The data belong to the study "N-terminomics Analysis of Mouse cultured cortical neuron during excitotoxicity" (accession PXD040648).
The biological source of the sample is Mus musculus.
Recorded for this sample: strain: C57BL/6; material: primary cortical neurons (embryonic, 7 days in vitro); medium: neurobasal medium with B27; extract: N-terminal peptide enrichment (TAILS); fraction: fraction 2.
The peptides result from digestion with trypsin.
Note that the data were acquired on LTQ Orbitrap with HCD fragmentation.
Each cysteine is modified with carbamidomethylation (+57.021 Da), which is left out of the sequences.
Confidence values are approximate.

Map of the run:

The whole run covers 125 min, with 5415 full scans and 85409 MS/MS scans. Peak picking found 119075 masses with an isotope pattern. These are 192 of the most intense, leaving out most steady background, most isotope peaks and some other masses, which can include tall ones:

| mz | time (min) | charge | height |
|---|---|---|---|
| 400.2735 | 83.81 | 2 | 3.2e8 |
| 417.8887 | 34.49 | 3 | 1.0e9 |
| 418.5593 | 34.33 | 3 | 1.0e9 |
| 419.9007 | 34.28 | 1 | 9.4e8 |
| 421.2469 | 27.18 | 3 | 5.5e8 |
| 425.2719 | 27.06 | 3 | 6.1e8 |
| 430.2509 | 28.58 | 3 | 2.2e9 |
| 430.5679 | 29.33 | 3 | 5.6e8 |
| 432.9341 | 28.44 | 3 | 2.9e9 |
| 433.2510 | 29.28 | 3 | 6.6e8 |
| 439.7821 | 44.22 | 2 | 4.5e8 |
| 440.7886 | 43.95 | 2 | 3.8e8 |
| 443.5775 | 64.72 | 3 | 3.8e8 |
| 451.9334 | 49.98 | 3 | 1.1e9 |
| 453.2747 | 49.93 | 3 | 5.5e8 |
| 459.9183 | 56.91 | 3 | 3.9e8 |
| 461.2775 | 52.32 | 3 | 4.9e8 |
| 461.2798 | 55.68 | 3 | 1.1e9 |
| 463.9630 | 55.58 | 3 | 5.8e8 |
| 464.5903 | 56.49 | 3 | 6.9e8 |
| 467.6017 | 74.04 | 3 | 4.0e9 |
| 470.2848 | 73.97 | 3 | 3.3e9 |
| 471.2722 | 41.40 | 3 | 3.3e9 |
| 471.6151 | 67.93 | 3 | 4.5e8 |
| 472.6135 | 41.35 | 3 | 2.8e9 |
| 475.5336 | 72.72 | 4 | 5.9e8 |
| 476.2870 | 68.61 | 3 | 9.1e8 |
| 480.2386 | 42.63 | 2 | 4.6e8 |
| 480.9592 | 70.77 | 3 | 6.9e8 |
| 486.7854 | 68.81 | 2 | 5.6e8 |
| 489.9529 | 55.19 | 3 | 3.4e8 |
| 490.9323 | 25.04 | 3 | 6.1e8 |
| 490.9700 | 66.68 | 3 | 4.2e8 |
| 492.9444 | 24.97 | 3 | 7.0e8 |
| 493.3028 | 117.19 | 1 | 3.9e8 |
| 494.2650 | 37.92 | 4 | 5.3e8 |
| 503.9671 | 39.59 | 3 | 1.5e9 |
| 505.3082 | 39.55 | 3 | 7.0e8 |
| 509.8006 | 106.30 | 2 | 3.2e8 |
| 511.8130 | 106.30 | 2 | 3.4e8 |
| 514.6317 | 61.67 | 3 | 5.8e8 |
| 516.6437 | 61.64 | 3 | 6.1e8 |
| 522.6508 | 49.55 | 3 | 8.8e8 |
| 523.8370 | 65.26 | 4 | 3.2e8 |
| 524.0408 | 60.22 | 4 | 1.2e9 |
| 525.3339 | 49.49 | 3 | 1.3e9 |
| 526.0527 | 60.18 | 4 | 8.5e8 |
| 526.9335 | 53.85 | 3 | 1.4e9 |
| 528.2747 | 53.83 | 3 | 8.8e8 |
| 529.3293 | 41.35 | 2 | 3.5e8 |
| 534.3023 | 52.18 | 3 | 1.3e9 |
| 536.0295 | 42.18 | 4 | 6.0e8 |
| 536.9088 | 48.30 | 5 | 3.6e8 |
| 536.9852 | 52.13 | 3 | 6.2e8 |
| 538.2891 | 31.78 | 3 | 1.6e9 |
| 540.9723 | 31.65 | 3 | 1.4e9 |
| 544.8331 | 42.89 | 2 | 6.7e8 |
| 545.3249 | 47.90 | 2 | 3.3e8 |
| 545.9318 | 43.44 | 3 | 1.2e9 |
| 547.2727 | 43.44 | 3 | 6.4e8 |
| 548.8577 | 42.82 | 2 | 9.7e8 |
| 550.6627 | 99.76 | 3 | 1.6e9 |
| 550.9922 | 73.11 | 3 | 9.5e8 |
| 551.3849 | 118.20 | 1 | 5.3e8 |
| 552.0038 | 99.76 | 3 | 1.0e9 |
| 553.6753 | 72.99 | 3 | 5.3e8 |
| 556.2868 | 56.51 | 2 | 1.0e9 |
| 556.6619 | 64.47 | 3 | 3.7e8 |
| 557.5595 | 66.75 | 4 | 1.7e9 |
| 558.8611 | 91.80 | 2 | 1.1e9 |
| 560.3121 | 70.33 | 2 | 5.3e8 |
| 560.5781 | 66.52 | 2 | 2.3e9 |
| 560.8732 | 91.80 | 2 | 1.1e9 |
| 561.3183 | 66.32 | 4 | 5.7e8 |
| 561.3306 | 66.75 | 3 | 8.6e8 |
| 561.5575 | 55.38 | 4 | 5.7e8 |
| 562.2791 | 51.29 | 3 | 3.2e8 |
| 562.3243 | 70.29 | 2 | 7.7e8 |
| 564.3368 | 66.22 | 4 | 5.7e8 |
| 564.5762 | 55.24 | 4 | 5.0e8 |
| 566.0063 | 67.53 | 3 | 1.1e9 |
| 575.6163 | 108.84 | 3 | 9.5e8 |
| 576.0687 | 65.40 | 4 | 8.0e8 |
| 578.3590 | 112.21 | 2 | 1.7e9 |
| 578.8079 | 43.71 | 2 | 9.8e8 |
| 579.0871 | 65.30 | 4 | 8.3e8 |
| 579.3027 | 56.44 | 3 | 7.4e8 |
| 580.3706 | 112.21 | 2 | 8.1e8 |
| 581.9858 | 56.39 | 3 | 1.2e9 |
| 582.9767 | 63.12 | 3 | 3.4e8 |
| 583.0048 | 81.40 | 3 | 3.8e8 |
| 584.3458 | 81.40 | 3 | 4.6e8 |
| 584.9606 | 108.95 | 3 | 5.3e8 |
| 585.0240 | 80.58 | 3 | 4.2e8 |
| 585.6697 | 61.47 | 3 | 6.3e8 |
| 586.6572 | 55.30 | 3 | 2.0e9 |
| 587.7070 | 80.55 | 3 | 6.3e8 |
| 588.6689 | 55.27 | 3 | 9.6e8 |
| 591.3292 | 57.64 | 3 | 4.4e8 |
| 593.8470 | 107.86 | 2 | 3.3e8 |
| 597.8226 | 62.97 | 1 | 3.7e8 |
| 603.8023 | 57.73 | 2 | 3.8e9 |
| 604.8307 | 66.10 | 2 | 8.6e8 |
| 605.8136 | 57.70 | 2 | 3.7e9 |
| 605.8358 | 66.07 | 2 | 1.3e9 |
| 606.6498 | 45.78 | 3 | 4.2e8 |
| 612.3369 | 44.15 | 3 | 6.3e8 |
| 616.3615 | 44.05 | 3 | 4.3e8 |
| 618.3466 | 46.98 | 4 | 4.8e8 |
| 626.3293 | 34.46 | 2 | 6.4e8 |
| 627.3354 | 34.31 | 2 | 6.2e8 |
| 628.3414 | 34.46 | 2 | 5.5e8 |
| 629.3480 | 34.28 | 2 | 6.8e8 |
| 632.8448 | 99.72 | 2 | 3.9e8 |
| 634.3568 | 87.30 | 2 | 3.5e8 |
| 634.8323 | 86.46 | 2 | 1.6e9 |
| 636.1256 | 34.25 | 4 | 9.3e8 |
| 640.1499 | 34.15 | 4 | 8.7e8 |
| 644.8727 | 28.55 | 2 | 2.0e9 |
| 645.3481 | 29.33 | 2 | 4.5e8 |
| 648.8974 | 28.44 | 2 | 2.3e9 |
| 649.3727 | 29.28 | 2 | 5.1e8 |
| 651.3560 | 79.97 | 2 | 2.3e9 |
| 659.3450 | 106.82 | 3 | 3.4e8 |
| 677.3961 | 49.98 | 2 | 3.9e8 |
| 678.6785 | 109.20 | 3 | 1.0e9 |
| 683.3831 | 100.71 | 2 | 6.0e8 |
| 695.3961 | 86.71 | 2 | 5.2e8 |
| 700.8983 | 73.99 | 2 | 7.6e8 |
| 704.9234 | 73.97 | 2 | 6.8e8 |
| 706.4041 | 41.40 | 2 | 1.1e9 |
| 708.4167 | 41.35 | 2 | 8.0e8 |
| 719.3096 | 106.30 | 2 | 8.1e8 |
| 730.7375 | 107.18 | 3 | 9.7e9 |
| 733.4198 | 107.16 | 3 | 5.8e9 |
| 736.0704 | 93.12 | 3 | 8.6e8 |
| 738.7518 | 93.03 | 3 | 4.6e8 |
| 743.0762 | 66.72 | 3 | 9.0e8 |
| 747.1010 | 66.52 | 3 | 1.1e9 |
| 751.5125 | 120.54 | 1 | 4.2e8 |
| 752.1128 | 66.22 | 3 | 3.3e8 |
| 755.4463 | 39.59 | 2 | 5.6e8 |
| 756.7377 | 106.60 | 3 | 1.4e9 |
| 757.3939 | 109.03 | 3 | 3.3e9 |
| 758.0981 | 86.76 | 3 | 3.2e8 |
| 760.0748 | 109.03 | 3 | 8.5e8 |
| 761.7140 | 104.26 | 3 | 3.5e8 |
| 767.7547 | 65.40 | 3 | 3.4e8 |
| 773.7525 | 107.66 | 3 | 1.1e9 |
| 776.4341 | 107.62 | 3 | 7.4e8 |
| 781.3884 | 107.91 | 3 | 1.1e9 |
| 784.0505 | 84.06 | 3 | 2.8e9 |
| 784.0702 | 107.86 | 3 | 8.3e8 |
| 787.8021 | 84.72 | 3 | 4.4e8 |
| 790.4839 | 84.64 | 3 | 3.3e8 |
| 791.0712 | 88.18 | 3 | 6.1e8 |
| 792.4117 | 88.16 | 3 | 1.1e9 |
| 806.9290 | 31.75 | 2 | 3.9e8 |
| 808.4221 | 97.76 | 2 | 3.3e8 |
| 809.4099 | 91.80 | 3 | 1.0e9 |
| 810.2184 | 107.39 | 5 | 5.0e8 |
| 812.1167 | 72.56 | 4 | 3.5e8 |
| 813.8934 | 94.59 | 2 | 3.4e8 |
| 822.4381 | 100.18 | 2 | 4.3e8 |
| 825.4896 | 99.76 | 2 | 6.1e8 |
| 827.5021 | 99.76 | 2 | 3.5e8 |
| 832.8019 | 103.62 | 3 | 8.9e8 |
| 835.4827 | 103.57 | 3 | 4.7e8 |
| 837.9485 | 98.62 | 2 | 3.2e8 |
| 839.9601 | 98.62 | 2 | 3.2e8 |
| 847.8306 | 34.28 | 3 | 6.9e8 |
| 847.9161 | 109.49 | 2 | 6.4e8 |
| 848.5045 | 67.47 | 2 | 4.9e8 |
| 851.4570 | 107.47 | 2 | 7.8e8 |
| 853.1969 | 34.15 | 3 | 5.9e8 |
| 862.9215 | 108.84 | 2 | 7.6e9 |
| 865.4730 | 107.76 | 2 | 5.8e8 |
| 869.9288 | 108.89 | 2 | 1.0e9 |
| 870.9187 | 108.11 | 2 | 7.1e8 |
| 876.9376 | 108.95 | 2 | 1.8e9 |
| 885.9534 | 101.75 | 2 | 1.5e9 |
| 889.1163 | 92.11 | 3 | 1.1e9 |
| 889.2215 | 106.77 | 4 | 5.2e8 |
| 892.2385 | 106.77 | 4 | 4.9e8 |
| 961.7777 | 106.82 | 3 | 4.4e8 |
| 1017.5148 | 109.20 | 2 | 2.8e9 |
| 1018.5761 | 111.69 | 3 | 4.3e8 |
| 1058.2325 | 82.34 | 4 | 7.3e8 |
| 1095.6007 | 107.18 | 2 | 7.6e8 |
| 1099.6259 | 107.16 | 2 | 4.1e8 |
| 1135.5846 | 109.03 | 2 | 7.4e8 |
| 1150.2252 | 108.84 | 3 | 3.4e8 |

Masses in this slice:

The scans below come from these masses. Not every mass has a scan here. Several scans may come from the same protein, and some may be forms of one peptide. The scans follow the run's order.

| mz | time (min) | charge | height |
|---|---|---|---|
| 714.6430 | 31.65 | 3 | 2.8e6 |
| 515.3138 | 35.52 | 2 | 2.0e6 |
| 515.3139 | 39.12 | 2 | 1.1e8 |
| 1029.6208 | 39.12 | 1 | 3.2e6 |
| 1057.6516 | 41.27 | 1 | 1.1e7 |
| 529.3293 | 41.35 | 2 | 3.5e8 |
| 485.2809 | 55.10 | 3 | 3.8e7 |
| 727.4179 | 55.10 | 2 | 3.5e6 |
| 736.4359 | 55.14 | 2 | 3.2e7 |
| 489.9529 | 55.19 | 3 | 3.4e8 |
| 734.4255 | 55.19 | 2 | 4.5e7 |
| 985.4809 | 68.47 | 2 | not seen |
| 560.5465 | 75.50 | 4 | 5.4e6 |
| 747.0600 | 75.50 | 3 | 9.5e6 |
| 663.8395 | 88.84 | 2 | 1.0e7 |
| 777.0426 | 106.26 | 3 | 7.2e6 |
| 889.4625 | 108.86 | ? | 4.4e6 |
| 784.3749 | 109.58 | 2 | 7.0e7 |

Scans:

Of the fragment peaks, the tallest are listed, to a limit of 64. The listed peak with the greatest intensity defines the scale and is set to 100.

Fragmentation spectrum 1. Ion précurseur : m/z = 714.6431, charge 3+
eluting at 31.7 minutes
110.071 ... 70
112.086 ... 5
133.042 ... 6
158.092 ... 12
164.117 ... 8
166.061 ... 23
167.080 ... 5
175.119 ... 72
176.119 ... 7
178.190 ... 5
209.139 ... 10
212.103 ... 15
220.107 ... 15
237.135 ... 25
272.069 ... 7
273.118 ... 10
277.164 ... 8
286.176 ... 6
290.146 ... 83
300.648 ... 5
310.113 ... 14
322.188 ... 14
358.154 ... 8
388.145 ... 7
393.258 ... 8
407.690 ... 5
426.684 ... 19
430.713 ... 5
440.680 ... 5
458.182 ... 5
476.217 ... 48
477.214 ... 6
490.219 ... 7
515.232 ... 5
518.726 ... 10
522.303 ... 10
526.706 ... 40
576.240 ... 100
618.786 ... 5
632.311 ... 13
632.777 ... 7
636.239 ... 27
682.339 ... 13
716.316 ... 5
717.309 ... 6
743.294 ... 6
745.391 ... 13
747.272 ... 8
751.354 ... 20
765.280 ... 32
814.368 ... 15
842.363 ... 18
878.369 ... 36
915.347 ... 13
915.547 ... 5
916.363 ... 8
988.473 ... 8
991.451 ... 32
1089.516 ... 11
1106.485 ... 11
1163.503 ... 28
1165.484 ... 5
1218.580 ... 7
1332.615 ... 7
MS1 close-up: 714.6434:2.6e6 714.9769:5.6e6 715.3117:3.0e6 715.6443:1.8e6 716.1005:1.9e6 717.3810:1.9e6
Top candidate: VHK(+28.03)ECCHGDLLECADDR
Confidence: highly likely
Annotated peaks:
- 110.07: immonium H
- 112.09: immonium R-NH3
- 133.04: immonium C(cam)
- 158.09: y1-NH3
- 175.12: y1
- 209.14: a2
- 237.14: b2
- 273.12: y2-NH3
- 286.18: internal K(+28.03)E
- 290.15: y2
- 310.11: y5-NH3++
- 388.15: y3-NH3
- 393.26: b3
- 476.22: y4
- 490.22: b7++
- 518.73: b8++
- 522.30: b4
- 576.24: b9++
- 632.78: b10++
- 636.24: y5
- 682.34: b5
- 747.27: y6-H2O
- 765.28: y6
- 814.37: a6
- 842.36: b6
- 878.37: y7
- 991.45: y8
- 1106.49: y9
- 1163.50: y10

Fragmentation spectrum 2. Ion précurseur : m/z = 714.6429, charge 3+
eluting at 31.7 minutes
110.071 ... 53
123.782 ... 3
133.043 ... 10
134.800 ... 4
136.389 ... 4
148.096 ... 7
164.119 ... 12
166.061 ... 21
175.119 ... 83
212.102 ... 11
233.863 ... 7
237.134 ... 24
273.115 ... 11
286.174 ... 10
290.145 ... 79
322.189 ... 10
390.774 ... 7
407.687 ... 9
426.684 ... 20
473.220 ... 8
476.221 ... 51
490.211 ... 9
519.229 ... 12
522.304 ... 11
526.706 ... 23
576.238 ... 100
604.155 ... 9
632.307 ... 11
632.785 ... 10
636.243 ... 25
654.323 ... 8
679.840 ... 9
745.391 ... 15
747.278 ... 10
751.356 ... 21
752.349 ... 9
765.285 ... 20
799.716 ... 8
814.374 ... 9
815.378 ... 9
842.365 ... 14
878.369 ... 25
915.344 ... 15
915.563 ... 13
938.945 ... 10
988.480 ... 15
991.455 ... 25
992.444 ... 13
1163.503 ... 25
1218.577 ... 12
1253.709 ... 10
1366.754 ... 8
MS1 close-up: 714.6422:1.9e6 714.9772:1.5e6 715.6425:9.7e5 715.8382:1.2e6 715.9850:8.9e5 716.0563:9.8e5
Same precursor as scan 1 and at about the same time. The peaks in common include that scan's b10++, y1, y2, y5, y6, y7, y8 and y10.
Top candidate: VHK(+28.03)ECCHGDLLECADDR
Confidence: highly likely
Annotated peaks:
- 110.07: immonium H
- 133.04: immonium C(cam)
- 175.12: y1
- 237.13: b2
- 273.12: y2-NH3
- 286.17: internal K(+28.03)E
- 290.15: y2
- 490.21: b7++
- 522.30: b4
- 576.24: b9++
- 632.79: b10++
- 636.24: y5
- 747.28: y6-H2O
- 765.29: y6
- 814.37: a6
- 815.38: a6 iso1
- 842.37: b6
- 878.37: y7
- 991.46: y8
- 1163.50: y10

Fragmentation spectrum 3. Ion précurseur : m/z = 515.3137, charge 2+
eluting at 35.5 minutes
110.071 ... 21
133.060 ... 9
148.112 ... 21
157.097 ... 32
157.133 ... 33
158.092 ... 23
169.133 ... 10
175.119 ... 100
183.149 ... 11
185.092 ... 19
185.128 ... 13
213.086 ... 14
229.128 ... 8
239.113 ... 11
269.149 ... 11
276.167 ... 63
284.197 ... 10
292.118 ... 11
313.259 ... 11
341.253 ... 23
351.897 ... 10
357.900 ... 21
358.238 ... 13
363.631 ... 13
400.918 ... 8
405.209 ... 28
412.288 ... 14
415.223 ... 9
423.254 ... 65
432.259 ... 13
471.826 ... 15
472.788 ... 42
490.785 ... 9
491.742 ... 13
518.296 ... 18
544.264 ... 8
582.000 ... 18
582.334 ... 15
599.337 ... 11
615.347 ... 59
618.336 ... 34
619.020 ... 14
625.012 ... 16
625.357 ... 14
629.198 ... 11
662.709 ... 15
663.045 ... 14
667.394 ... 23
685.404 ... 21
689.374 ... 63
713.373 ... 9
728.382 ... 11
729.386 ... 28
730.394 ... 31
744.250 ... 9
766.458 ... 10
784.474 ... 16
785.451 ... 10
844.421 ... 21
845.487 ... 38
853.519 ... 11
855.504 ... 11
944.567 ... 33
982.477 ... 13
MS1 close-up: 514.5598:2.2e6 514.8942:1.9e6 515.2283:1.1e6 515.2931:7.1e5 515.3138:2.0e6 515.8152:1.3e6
Top candidate: ALK(+28.03)AWSVAR
Confidence: highly likely
Annotated peaks:
- 157.13: a2
- 158.09: y1-NH3
- 175.12: y1
- 185.13: b2
- 229.13: y2-NH3
- 313.26: a3
- 341.25: b3
- 412.29: b4
- 415.22: y4-NH3
- 423.25: y7++
- 432.26: y4
- 618.34: y5
- 667.39: b6-H2O
- 685.40: b6
- 689.37: y6
- 766.46: b7-H2O
- 784.47: b7
- 845.49: y7
- 855.50: b8

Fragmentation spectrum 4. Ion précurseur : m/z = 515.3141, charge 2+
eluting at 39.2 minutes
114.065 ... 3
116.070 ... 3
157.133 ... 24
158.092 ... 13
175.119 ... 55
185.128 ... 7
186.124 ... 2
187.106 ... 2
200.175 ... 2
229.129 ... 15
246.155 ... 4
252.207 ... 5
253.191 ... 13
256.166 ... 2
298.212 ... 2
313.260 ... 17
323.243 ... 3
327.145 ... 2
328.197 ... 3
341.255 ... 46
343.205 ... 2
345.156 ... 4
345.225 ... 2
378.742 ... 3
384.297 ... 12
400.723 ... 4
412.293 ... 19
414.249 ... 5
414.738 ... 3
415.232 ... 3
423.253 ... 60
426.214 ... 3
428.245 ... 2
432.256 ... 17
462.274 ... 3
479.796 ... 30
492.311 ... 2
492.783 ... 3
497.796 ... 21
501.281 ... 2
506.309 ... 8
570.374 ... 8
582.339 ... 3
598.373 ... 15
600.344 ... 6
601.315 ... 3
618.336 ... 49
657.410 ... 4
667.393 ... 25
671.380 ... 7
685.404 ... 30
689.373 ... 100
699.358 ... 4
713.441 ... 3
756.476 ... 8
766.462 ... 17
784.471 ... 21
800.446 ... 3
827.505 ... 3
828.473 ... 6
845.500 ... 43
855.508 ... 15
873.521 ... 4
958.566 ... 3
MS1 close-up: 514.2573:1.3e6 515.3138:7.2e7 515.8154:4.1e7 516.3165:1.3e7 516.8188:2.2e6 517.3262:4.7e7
The same precursor as scan 3, but 4 min later. Recurring here: scan 3's b7, b8, y1, y4, y5, y6, y7 and y7++.
Top candidate: ALK(+28.03)AWSVAR
Confidence: highly likely
Annotated peaks:
- 157.13: a2
- 158.09: y1-NH3
- 175.12: y1
- 185.13: b2
- 187.11: internal SV
- 229.13: y2-NH3
- 246.16: y2
- 313.26: a3
- 323.24: b3-H2O
- 327.15: internal AWS-H2O
- 328.20: y3-NH3
- 341.26: b3
- 343.21: b6++
- 345.16: internal AWS
- 345.23: y3
- 384.30: a4
- 412.29: b4
- 414.25: y4-H2O
- 414.74: y7-NH3++
- 415.23: y4-NH3
- 423.25: y7++
- 432.26: y4
- 479.80: y8++
- 501.28: internal K(+28.03)AWS
- 506.31: parent-H2O++
- 570.37: a5
- 598.37: b5
- 601.32: y5-NH3
- 618.34: y5
- 657.41: a6
- 667.39: b6-H2O
- 685.40: b6
- 689.37: y6
- 756.48: a7
- 766.46: b7-H2O
- 784.47: b7
- 828.47: y7-NH3
- 845.50: y7
- 855.51: b8

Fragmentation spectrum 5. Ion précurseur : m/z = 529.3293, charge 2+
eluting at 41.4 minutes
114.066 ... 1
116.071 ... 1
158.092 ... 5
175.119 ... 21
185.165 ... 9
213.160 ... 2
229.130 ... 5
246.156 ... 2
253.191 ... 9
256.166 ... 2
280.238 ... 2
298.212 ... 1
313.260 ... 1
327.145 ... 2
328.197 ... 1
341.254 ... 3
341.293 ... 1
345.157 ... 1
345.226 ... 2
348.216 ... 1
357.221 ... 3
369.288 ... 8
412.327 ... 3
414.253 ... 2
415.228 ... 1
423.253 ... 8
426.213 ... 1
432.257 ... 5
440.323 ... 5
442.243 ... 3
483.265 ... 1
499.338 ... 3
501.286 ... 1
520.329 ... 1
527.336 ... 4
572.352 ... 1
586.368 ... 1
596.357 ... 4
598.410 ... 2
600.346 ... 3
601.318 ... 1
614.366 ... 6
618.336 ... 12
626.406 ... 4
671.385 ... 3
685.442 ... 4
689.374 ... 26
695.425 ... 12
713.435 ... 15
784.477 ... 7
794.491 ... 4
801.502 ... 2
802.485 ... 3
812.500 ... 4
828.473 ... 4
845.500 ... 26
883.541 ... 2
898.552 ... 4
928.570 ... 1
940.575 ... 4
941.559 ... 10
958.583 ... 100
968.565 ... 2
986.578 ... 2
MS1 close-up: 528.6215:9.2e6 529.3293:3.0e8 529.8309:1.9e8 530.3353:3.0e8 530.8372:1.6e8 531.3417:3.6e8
Against scan 4, this peptide measures about 28.03 Da heavier. Recurring here: scan 4's y1, y2, y3, y4, y5, y6, y7 and y7++. Shifted by that mass: scan 4's b2 to 213.16, b3 to 369.29, b4 to 440.32, b5 to 626.41, b6 to 713.44.
Top candidate: (+28.03)-ALK(+28.03)AWSVAR
Confidence: highly likely
Annotated peaks:
- 158.09: y1-NH3
- 175.12: y1
- 185.17: a2
- 213.16: b2
- 229.13: y2-NH3
- 246.16: y2
- 327.15: internal AWS-H2O
- 328.20: y3-NH3
- 341.25: internal LK(+28.03)A
- 341.29: a3
- 345.16: internal AWS
- 345.23: y3
- 348.22: b6-H2O++
- 357.22: b6++
- 369.29: b3
- 412.33: a4
- 414.25: internal K(+28.03)AW
- 415.23: y4-NH3
- 423.25: y7++
- 432.26: y4
- 440.32: b4
- 501.29: internal K(+28.03)AWS
- 520.33: parent-H2O++
- 527.34: internal LK(+28.03)AW
- 598.41: a5
- 618.34: y5
- 626.41: b5
- 685.44: a6
- 689.37: y6
- 695.43: b6-H2O
- 713.44: b6
- 794.49: b7-H2O
- 812.50: b7
- 828.47: y7-NH3
- 845.50: y7
- 883.54: b8
- 940.58: y8-H2O
- 941.56: y8-NH3
- 958.58: y8

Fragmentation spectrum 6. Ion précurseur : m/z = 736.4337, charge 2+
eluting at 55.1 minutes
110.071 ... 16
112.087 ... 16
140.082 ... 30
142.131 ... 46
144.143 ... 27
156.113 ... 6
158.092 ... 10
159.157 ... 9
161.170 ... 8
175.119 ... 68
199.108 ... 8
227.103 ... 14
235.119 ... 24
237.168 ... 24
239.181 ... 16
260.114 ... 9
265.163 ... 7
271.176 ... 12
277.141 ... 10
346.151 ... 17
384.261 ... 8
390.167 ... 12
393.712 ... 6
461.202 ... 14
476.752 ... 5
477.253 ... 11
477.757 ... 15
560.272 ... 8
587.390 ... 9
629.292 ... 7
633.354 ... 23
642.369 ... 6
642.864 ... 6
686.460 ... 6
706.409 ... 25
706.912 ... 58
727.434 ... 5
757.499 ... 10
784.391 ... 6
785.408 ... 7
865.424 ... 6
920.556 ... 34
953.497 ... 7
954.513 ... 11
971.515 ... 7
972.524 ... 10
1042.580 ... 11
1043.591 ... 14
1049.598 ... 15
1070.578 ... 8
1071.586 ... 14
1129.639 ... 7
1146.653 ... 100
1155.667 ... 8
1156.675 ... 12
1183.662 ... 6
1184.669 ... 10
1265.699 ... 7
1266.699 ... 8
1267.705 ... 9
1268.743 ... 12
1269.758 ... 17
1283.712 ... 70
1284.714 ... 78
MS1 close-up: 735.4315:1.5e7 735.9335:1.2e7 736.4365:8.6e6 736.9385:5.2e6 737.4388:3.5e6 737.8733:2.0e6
Top candidate: (+32.06)-RHPEYAVSVLLR
Confidence: highly likely
Annotated peaks:
- 110.07: immonium H
- 112.09: immonium R-NH3
- 158.09: y1-NH3
- 161.17: a1
- 175.12: y1
- 199.11: internal PE-CO
- 227.10: internal PE
- 235.12: internal HP
- 271.18: y2-NH3
- 384.26: y3-NH3
- 390.17: internal PEY
- 393.71: b6++
- 461.20: internal PEYA
- 477.76: b8-H2O++
- 560.27: internal PEYAV
- 587.39: y5
- 633.35: y11-H2O++
- 642.37: y11++
- 686.46: y6
- 727.43: parent-H2O++
- 757.50: y7
- 920.56: y8
- 954.51: b8-H2O
- 972.52: b8
- 1043.59: a9
- 1049.60: y9
- 1071.59: b9
- 1129.64: y10-NH3
- 1146.65: y10
- 1156.68: a10
- 1184.67: b10
- 1265.70: y11-H2O
- 1266.70: y11-NH3
- 1267.71: y11-NH3 iso1
- 1283.71: y11
- 1284.71: y11 iso1

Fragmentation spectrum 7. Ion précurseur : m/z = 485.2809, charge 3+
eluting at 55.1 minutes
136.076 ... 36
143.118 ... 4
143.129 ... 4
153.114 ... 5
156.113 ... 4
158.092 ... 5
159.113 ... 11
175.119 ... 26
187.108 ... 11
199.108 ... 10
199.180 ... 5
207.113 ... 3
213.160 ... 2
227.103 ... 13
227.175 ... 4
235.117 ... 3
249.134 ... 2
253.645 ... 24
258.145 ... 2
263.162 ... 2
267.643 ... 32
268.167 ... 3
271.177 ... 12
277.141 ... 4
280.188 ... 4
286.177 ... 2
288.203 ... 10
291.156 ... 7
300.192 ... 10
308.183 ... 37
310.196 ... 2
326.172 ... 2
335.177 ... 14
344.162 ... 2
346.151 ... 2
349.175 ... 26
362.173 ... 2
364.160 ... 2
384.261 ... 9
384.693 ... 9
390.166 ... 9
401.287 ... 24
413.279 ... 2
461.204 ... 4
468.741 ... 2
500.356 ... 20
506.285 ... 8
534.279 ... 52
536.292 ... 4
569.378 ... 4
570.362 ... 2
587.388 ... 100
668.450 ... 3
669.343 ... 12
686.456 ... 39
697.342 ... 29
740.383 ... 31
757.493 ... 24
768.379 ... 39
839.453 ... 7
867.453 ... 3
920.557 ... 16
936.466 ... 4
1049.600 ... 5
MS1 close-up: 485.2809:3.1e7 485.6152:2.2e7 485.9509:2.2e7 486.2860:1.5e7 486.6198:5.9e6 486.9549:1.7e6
Against scan 6, the neutral mass is about 18.03 Da lighter. Shared peaks include that scan's y1, y5, y6, y7, y8 and y9. Shifted by that mass, divided by the ion's charge: scan 6's b6++ to 384.69.
Top candidate: R(+14.02)HPEYAVSVLLR
Confidence: highly likely
Annotated peaks:
- 136.08: immonium Y
- 143.13: a1
- 158.09: y1-NH3
- 159.11: internal VS-CO
- 175.12: y1
- 187.11: internal VS
- 199.11: internal PE-CO
- 199.18: internal LL-CO
- 213.16: internal VL
- 227.10: internal PE
- 227.18: internal LL
- 235.12: internal HP
- 258.15: internal AVS
- 267.64: b4++
- 268.17: internal VSV-H2O
- 271.18: y2-NH3
- 280.19: a2
- 286.18: internal VSV
- 288.20: y2
- 291.16: b2-NH3
- 300.19: internal SVL
- 308.18: b2
- 346.15: internal HPE-H2O
- 349.18: b5++
- 364.16: internal HPE
- 384.26: y3-NH3
- 384.69: b6++
- 390.17: internal PEY
- 401.29: y3
- 413.28: internal SVLL
- 461.20: internal PEYA
- 468.74: b8-H2O++
- 500.36: y4
- 506.29: a4
- 534.28: b4
- 569.38: y5-H2O
- 570.36: y5-NH3
- 587.39: y5
- 668.45: y6-H2O
- 669.34: a5
- 686.46: y6
- 697.34: b5
- 740.38: a6
- 757.49: y7
- 768.38: b6
- 839.45: a7
- 867.45: b7
- 920.56: y8
- 936.47: b8-H2O
- 1049.60: y9

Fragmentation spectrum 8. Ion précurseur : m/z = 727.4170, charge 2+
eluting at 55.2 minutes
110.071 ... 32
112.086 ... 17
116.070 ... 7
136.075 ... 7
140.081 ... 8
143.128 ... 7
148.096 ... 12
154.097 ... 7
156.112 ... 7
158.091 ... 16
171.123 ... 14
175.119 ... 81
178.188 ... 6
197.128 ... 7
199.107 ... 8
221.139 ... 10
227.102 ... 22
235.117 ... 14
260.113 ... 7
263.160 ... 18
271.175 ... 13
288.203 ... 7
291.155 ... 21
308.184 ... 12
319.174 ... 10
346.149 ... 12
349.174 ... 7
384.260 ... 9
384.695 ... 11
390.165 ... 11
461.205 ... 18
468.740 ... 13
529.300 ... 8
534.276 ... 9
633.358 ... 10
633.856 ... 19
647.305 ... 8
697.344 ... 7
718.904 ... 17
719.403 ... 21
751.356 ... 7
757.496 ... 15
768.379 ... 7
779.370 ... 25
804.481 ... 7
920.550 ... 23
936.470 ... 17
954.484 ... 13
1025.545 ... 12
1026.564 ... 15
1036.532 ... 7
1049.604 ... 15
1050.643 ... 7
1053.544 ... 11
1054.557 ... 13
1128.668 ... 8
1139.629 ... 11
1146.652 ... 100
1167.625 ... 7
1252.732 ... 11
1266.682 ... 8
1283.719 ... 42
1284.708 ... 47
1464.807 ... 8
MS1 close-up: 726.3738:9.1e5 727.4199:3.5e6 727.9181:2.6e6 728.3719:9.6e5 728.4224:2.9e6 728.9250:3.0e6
The same neutral mass as scan 7, at another charge and at about the same time. The peaks in common include scan 7's b5, b6, b6++, y1, y2, y7, y8 and y9.
Top candidate: R(+14.02)HPEYAVSVLLR
Confidence: highly likely
Annotated peaks:
- 110.07: immonium H
- 112.09: immonium R-NH3
- 136.08: immonium Y
- 143.13: a1
- 158.09: y1-NH3
- 175.12: y1
- 199.11: internal PE-CO
- 227.10: internal PE
- 235.12: internal HP
- 271.18: y2-NH3
- 288.20: y2
- 291.16: b2-NH3
- 308.18: b2
- 384.26: y3-NH3
- 384.70: b6++
- 390.17: internal PEY
- 461.21: internal PEYA
- 468.74: b8-H2O++
- 534.28: b4
- 633.36: y11-H2O++
- 633.86: y11-NH3++
- 647.31: internal PEYAVS
- 697.34: b5
- 718.90: parent-NH3++
- 719.40: parent-NH3++ iso1
- 751.36: b6-NH3
- 757.50: y7
- 768.38: b6
- 920.55: y8
- 936.47: b8-H2O
- 954.48: b8
- 1036.53: b9-NH3
- 1049.60: y9
- 1053.54: b9
- 1146.65: y10
- 1266.68: y11-NH3
- 1283.72: y11

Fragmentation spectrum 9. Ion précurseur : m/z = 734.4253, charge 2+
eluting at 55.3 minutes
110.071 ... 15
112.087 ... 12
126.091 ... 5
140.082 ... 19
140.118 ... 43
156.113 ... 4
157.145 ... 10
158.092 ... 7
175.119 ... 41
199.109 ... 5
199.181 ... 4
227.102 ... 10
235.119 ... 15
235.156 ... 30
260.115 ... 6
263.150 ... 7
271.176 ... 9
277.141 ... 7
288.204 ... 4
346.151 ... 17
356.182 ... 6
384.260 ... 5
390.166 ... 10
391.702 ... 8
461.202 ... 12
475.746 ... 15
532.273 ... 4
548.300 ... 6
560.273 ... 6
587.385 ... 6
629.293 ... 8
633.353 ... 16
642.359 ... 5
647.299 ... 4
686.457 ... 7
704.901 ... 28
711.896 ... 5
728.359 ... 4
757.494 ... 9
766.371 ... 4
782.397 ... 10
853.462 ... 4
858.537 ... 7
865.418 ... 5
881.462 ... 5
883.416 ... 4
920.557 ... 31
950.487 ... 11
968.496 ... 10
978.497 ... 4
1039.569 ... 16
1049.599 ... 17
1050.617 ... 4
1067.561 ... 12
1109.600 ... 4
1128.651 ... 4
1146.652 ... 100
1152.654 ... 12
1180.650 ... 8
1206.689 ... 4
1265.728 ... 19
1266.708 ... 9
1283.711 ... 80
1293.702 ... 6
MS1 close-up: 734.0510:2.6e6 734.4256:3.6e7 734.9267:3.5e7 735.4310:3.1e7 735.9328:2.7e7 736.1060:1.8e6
Compared with scan 6, the neutral mass is about 4.02 Da lighter. The peaks in common include scan 6's y5, y6, y7, y8, y9, y10, y11 and y11++. Moved by the same mass, divided by the ion's charge: scan 6's b6++ to 391.70, b8 to 968.50, b9 to 1067.56, b10 to 1180.65.
Top candidate: R(+28.03)HPEYAVSVLLR
Confidence: highly likely
Annotated peaks:
- 110.07: immonium H
- 112.09: immonium R-NH3
- 157.15: a1
- 158.09: y1-NH3
- 175.12: y1
- 199.11: internal PE-CO
- 227.10: internal PE
- 235.12: internal HP
- 271.18: y2-NH3
- 288.20: y2
- 384.26: y3-NH3
- 390.17: internal PEY
- 391.70: b6++
- 461.20: internal PEYA
- 475.75: b8-H2O++
- 548.30: b4
- 560.27: internal PEYAV
- 587.39: y5
- 633.35: y11-H2O++
- 642.36: y11++
- 647.30: internal PEYAVS
- 686.46: y6
- 757.49: y7
- 782.40: b6
- 881.46: b7
- 920.56: y8
- 950.49: b8-H2O
- 968.50: b8
- 1039.57: a9
- 1049.60: y9
- 1067.56: b9
- 1128.65: y10-H2O
- 1146.65: y10
- 1152.65: a10
- 1180.65: b10
- 1283.71: y11

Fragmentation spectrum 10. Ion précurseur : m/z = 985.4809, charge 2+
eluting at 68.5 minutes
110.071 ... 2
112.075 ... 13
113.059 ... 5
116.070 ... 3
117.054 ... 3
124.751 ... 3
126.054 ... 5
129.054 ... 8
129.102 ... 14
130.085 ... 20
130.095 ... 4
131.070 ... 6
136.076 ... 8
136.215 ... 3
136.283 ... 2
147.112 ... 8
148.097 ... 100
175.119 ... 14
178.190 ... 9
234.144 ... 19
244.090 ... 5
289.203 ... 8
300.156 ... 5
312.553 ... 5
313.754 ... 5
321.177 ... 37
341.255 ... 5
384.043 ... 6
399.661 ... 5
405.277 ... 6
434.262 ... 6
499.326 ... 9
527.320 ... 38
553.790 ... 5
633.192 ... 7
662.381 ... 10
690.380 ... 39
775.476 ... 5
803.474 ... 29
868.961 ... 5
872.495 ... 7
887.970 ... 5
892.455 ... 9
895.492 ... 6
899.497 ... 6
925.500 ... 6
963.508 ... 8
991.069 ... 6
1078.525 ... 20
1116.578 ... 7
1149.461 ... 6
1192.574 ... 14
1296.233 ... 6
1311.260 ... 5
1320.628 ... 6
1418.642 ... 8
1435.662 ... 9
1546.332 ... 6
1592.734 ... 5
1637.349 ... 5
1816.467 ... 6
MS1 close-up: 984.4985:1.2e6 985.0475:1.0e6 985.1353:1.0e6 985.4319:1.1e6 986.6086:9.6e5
Top candidate: ADLAK(+28.03)YICDNQDTISSK
Confidence: highly likely
Annotated peaks:
- 129.10: y1-H2O
- 130.09: y1-NH3
- 136.08: immonium Y
- 147.11: y1
- 234.14: y2
- 300.16: b3
- 321.18: y3
- 341.26: internal LAK(+28.03)
- 434.26: y4
- 499.33: a5
- 527.32: b5
- 690.38: b6
- 775.48: a7
- 803.47: b7
- 892.46: y8
- 963.51: b8
- 1078.53: b9
- 1192.57: b10
- 1320.63: b11
- 1418.64: b12-NH3
- 1435.66: b12

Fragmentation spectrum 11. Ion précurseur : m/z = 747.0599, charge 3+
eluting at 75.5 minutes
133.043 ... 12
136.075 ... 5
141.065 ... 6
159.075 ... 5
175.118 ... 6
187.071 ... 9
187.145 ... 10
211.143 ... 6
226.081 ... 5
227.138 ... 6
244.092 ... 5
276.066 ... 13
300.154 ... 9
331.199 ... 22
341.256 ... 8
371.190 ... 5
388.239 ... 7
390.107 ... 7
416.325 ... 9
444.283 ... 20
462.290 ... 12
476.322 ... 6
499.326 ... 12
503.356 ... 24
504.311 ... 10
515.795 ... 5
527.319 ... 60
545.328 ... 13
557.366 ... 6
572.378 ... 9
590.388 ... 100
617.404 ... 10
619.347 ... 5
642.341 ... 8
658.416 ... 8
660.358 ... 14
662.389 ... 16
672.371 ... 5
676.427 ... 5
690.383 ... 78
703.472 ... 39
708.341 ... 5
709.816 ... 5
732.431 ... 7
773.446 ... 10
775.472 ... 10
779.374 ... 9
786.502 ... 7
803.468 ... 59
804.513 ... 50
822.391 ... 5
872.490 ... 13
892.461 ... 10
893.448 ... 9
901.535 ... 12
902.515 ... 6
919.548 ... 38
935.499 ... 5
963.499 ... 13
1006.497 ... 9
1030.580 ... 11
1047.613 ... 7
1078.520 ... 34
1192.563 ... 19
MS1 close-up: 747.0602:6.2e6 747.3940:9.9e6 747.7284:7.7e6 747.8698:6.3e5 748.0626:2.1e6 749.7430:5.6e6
Compared with scan 10, the neutral mass is about 269.21 Da heavier. Recurring here: scan 10's b3, b5, b6, b7, b8, b9 and b10. Moved by the same mass: that scan's y1 to 416.33 (y3 here), y2 to 503.36 (y4 here), y3 to 590.39 (y5 here), y4 to 703.47 (y6 here).
Top candidate: ADLAK(+28.03)YICDNQDTISSK(+28.03)LK
Confidence: more likely than not
Other candidates: ADLAK(+28.03)YICDNQDTISSKLK(+28.03) (less likely)
The doubt is over which residue is modified.
Annotated peaks (best match):
- 133.04: immonium C(cam)
- 136.08: immonium Y
- 159.08: a2
- 187.07: b2
- 244.09: internal QD
- 276.07: internal CD
- 300.15: b3
- 331.20: internal SSK(+28.03)
- 341.26: internal LAK(+28.03)
- 371.19: b4
- 390.11: internal CDN
- 416.33: y3
- 444.28: internal ISSK(+28.03)
- 499.33: a5
- 503.36: y4
- 515.80: y9-NH3++
- 527.32: b5
- 572.38: y5-H2O
- 590.39: y5
- 662.39: a6
- 672.37: b6-H2O
- 690.38: b6
- 703.47: y6
- 709.82: b12-NH3++
- 775.47: a7
- 786.50: y7-H2O
- 803.47: b7
- 804.51: y7
- 901.54: y8-H2O
- 902.52: y8-NH3
- 919.55: y8
- 935.50: a8
- 963.50: b8
- 1030.58: y9-NH3
- 1047.61: y9
- 1078.52: b9
- 1192.56: b10

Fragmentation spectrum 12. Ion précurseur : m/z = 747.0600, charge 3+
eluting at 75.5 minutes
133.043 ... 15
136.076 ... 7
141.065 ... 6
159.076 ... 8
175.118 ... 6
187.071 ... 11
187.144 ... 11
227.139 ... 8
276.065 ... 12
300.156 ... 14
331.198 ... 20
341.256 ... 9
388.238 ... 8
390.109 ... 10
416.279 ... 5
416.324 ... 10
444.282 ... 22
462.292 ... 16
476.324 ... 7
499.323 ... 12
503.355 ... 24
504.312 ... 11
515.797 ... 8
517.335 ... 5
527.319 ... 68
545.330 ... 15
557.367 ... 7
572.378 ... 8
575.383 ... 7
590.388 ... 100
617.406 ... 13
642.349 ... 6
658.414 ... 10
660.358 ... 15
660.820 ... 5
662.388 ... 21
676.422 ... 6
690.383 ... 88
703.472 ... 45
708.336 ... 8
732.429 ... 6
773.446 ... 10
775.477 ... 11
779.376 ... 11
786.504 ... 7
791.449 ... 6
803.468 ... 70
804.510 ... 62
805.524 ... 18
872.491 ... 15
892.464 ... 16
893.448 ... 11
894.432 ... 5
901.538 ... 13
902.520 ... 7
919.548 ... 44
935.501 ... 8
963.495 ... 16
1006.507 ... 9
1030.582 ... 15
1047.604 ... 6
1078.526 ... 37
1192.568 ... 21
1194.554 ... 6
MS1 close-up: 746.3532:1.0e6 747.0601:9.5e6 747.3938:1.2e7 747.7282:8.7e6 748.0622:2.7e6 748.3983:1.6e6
Relative to scan 10, this peptide measures about 269.21 Da heavier. The peaks in common include that scan's b3, b5, b6, b7, b8, b9 and b10. Shifted by that mass: scan 10's y1 to 416.32 (y3 here), y2 to 503.36 (y4 here), y3 to 590.39 (y5 here), y4 to 703.47 (y6 here).
Top candidate: ADLAK(+28.03)YICDNQDTISSK(+28.03)LK
Confidence: more likely than not
Other candidates: ADLAK(+28.03)YICDNQDTISSKLK(+28.03) (less likely)
The doubt is over which residue is modified.
Annotated peaks (best match):
- 133.04: immonium C(cam)
- 136.08: immonium Y
- 159.08: a2
- 187.07: b2
- 276.07: internal CD
- 300.16: b3
- 331.20: internal SSK(+28.03)
- 341.26: internal LAK(+28.03)
- 390.11: internal CDN
- 416.32: y3
- 444.28: internal ISSK(+28.03)
- 499.32: a5
- 503.36: y4
- 515.80: y9-NH3++
- 527.32: b5
- 572.38: y5-H2O
- 590.39: y5
- 660.82: b11++
- 662.39: a6
- 690.38: b6
- 703.47: y6
- 775.48: a7
- 786.50: y7-H2O
- 803.47: b7
- 901.54: y8-H2O
- 902.52: y8-NH3
- 919.55: y8
- 935.50: a8
- 963.50: b8
- 1030.58: y9-NH3
- 1047.60: y9
- 1078.53: b9
- 1192.57: b10

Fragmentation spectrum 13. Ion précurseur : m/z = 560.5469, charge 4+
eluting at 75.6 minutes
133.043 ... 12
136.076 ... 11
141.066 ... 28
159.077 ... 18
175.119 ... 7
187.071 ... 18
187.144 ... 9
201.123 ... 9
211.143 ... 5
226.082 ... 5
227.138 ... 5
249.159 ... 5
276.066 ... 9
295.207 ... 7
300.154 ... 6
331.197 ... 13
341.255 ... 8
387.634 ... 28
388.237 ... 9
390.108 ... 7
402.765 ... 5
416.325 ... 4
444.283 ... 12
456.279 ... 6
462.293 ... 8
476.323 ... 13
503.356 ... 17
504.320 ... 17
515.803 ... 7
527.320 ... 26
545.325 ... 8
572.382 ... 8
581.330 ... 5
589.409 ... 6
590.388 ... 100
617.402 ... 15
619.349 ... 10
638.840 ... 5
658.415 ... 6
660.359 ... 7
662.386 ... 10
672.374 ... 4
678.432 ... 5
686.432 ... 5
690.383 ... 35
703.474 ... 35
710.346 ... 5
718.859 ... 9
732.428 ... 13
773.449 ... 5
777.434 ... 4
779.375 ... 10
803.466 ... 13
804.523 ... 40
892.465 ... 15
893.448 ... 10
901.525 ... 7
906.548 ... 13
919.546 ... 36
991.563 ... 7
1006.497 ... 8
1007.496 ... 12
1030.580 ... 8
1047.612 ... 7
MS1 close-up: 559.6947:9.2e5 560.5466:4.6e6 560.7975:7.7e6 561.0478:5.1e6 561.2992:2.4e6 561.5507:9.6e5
Compared with scan 10, the neutral mass is about 269.21 Da heavier. The peaks in common include scan 10's b3, b5, b6 and b7. Shifted by that mass: scan 10's y1 to 416.33 (y3 here), y2 to 503.36 (y4 here), y3 to 590.39 (y5 here), y4 to 703.47 (y6 here).
Top candidate: ADLAK(+28.03)YICDNQDTISSK(+28.03)LK
Confidence: about even
Other candidates: ADLAK(+28.03)YICDNQDTISSKLK(+28.03) (less likely)
The doubt is over which residue is modified.
Annotated peaks (best match):
- 133.04: immonium C(cam)
- 136.08: immonium Y
- 159.08: a2
- 187.07: b2
- 201.12: internal IS
- 276.07: internal CD
- 300.15: b3
- 331.20: internal SSK(+28.03)
- 341.26: internal LAK(+28.03)
- 390.11: internal CDN
- 402.77: y7++
- 416.33: y3
- 444.28: internal ISSK(+28.03)
- 456.28: internal DLAK(+28.03)
- 503.36: y4
- 504.32: internal LAK(+28.03)Y
- 527.32: b5
- 572.38: y5-H2O
- 581.33: y10++
- 590.39: y5
- 638.84: y11++
- 662.39: a6
- 672.37: b6-H2O
- 690.38: b6
- 703.47: y6
- 710.35: y12-NH3++
- 718.86: y12++
- 803.47: b7
- 804.52: y7
- 919.55: y8
- 1030.58: y9-NH3
- 1047.61: y9

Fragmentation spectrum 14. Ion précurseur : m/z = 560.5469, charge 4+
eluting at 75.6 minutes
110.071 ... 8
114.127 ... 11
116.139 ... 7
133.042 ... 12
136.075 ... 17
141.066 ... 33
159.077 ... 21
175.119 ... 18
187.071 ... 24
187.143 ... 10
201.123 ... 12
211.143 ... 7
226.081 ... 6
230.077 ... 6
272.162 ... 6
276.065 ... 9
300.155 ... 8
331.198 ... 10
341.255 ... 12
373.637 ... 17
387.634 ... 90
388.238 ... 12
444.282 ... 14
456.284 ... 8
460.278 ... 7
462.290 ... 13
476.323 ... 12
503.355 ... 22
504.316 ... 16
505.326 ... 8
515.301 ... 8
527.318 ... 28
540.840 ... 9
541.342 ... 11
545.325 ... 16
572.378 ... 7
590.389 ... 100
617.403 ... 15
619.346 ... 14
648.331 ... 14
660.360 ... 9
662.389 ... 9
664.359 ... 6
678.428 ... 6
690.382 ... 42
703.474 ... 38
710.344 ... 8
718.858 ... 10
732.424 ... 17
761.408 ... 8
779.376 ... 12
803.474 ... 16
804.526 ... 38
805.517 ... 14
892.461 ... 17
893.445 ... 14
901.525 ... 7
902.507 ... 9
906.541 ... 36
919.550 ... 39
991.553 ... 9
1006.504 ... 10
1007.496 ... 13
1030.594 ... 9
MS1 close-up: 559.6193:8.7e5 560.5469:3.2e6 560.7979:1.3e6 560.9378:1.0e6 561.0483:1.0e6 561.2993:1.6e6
Compared with scan 10, the neutral mass is about 269.21 Da heavier. Recurring here: that scan's b3, b5, b6 and b7. Moved by the same mass: that scan's y2 to 503.36 (y4 here), y3 to 590.39 (y5 here), y4 to 703.47 (y6 here).
Top candidate: ADLAK(+28.03)YICDNQDTISSK(+28.03)LK
Confidence: about even
Other candidates: ADLAK(+28.03)YICDNQDTISSKLK(+28.03) (less likely)
The doubt is over which residue is modified.
Annotated peaks (best match):
- 133.04: immonium C(cam)
- 136.08: immonium Y
- 159.08: a2
- 187.07: b2
- 201.12: internal IS
- 230.08: internal DN
- 272.16: a3
- 276.07: internal CD
- 300.16: b3
- 331.20: internal SSK(+28.03)
- 341.26: internal LAK(+28.03)
- 444.28: internal ISSK(+28.03)
- 456.28: internal DLAK(+28.03)
- 460.28: y8++
- 503.36: y4
- 504.32: internal LAK(+28.03)Y
- 515.30: y9-H2O++
- 527.32: b5
- 572.38: y5-H2O
- 590.39: y5
- 662.39: a6
- 690.38: b6
- 703.47: y6
- 710.34: y12-NH3++
- 718.86: y12++
- 803.47: b7
- 804.53: y7
- 901.53: y8-H2O
- 902.51: y8-NH3
- 919.55: y8
- 1030.59: y9-NH3

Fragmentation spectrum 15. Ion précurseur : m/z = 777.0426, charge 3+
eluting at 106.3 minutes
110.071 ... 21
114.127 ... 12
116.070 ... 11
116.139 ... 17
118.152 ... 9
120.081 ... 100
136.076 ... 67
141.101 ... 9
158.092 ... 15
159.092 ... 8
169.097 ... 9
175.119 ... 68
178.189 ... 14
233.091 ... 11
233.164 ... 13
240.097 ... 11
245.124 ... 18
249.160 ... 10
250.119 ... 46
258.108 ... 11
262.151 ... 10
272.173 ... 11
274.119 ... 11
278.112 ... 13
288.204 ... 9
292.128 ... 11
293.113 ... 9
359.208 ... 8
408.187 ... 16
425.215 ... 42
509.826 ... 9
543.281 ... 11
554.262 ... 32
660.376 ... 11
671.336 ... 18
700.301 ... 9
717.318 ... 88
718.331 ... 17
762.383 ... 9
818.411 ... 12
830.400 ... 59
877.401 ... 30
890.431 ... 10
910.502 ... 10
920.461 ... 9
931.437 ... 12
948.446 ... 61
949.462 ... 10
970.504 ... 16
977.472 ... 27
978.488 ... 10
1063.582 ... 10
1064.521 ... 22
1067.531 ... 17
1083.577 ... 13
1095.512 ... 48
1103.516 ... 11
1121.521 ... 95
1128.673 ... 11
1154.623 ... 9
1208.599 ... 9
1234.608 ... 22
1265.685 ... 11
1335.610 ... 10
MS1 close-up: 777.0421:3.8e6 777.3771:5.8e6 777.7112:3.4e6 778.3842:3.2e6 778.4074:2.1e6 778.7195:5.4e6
Top candidate: NYQEAK(+28.03)DAFLGSFLYEYSR
Confidence: highly likely
Annotated peaks:
- 120.08: immonium F
- 136.08: immonium Y
- 158.09: y1-NH3
- 175.12: y1
- 240.10: internal QE-H2O
- 245.12: y2-NH3
- 250.12: a2
- 258.11: internal QE
- 262.15: y2
- 278.11: b2
- 292.13: internal YQ
- 293.11: internal YE
- 408.19: y3-NH3
- 425.22: y3
- 554.26: y4
- 700.30: y5-NH3
- 717.32: y5
- 762.38: b6
- 830.40: y6
- 877.40: b7
- 948.45: b8
- 977.47: y7
- 1064.52: y8
- 1095.51: b9
- 1103.52: y9-H2O
- 1121.52: y9
- 1208.60: b10
- 1234.61: y10
- 1335.61: b12-NH3

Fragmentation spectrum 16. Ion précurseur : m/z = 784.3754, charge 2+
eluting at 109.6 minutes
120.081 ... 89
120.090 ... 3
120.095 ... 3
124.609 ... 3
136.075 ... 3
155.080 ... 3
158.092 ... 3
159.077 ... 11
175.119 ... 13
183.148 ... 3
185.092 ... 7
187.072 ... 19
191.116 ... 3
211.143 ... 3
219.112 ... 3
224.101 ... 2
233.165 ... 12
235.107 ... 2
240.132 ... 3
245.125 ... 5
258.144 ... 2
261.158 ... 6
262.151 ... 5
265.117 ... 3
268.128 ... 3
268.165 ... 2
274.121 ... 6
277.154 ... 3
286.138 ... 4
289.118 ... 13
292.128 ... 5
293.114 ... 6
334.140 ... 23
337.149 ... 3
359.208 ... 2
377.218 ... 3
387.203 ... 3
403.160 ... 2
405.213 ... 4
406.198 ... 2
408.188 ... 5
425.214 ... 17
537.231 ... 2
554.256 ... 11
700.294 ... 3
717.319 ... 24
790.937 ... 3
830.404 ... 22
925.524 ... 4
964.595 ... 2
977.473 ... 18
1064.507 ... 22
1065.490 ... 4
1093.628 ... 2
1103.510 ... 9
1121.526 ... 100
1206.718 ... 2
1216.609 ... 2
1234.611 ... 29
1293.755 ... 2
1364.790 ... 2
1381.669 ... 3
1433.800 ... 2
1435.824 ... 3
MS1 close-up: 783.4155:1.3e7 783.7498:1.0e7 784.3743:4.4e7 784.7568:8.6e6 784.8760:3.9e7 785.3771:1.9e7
Against scan 15, this peptide measures about 761.37 Da lighter. Shared peaks include that scan's y3, y4, y5, y6, y7, y8, y9 and y10. Shifted by that mass: that scan's b8 to 187.07 (b2 here), b9 to 334.14 (b3 here).
Top candidate: DAFLGSFLYEYSR
Confidence: almost certain
Annotated peaks:
- 120.08: immonium F
- 136.08: immonium Y
- 158.09: y1-NH3
- 159.08: a2
- 175.12: y1
- 187.07: b2
- 191.12: internal AF-CO
- 219.11: internal AF
- 233.17: internal FL-CO
- 235.11: internal SF
- 240.13: internal LGS-H2O
- 245.13: y2-NH3
- 258.14: internal LGS
- 261.16: internal FL
- 262.15: y2
- 265.12: internal YE-CO
- 277.15: internal LY
- 292.13: internal GSF
- 293.11: internal YE
- 334.14: b3
- 405.21: internal FLGS
- 406.20: internal LYE
- 408.19: y3-NH3
- 425.21: y3
- 537.23: y4-NH3
- 554.26: y4
- 700.29: y5-NH3
- 717.32: y5
- 830.40: y6
- 977.47: y7
- 1064.51: y8
- 1103.51: y9-H2O
- 1121.53: y9
- 1216.61: y10-H2O
- 1234.61: y10
- 1381.67: y11

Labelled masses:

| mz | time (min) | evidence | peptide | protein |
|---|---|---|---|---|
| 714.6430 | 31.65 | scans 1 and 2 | VHK(+28.03)ECCHGDLLECADDR | ALB of Bos taurus, a contaminant |
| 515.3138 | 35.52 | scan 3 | ALK(+28.03)AWSVAR | ALB of Bos taurus, a contaminant |
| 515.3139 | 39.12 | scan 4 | ALK(+28.03)AWSVAR | ALB of Bos taurus, a contaminant |
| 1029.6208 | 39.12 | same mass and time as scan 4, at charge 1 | ALK(+28.03)AWSVAR | ALB of Bos taurus, a contaminant |
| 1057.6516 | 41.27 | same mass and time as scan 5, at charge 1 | (+28.03)-ALK(+28.03)AWSVAR | ALB of Bos taurus, a contaminant |
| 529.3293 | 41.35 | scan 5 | (+28.03)-ALK(+28.03)AWSVAR | ALB of Bos taurus, a contaminant |
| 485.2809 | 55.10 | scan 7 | R(+14.02)HPEYAVSVLLR | ALB of Bos taurus, a contaminant |
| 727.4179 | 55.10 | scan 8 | R(+14.02)HPEYAVSVLLR | ALB of Bos taurus, a contaminant |
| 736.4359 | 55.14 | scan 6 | (+32.06)-RHPEYAVSVLLR | ALB of Bos taurus, a contaminant |
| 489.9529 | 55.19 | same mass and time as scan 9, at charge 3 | R(+28.03)HPEYAVSVLLR | ALB of Bos taurus, a contaminant |
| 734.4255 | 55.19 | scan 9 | R(+28.03)HPEYAVSVLLR | ALB of Bos taurus, a contaminant |
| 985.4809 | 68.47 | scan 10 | ADLAK(+28.03)YICDNQDTISSK | ALB of Bos taurus, a contaminant |
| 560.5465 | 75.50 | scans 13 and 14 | ADLAK(+28.03)YICDNQDTISSK(+28.03)LK (site uncertain) | ALB of Bos taurus, a contaminant |
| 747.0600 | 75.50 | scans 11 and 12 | ADLAK(+28.03)YICDNQDTISSK(+28.03)LK (site uncertain) | ALB of Bos taurus, a contaminant |
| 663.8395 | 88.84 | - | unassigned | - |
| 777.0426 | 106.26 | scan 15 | NYQEAK(+28.03)DAFLGSFLYEYSR | ALB of Bos taurus, a contaminant |
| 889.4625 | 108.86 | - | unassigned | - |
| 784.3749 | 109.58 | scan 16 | DAFLGSFLYEYSR | ALB of Bos taurus, a contaminant |

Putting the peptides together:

- Scans 1, 2, 3, 4, 5, 6, 7, 8, 9, 10, 11, 12, 13, 14, 15 and 16: 7 peptides of Albumin (ALB, P02769, Bos taurus), a common contaminant. These scans cover residues 233-241, 264-299 and 341-371 of its 607 residues.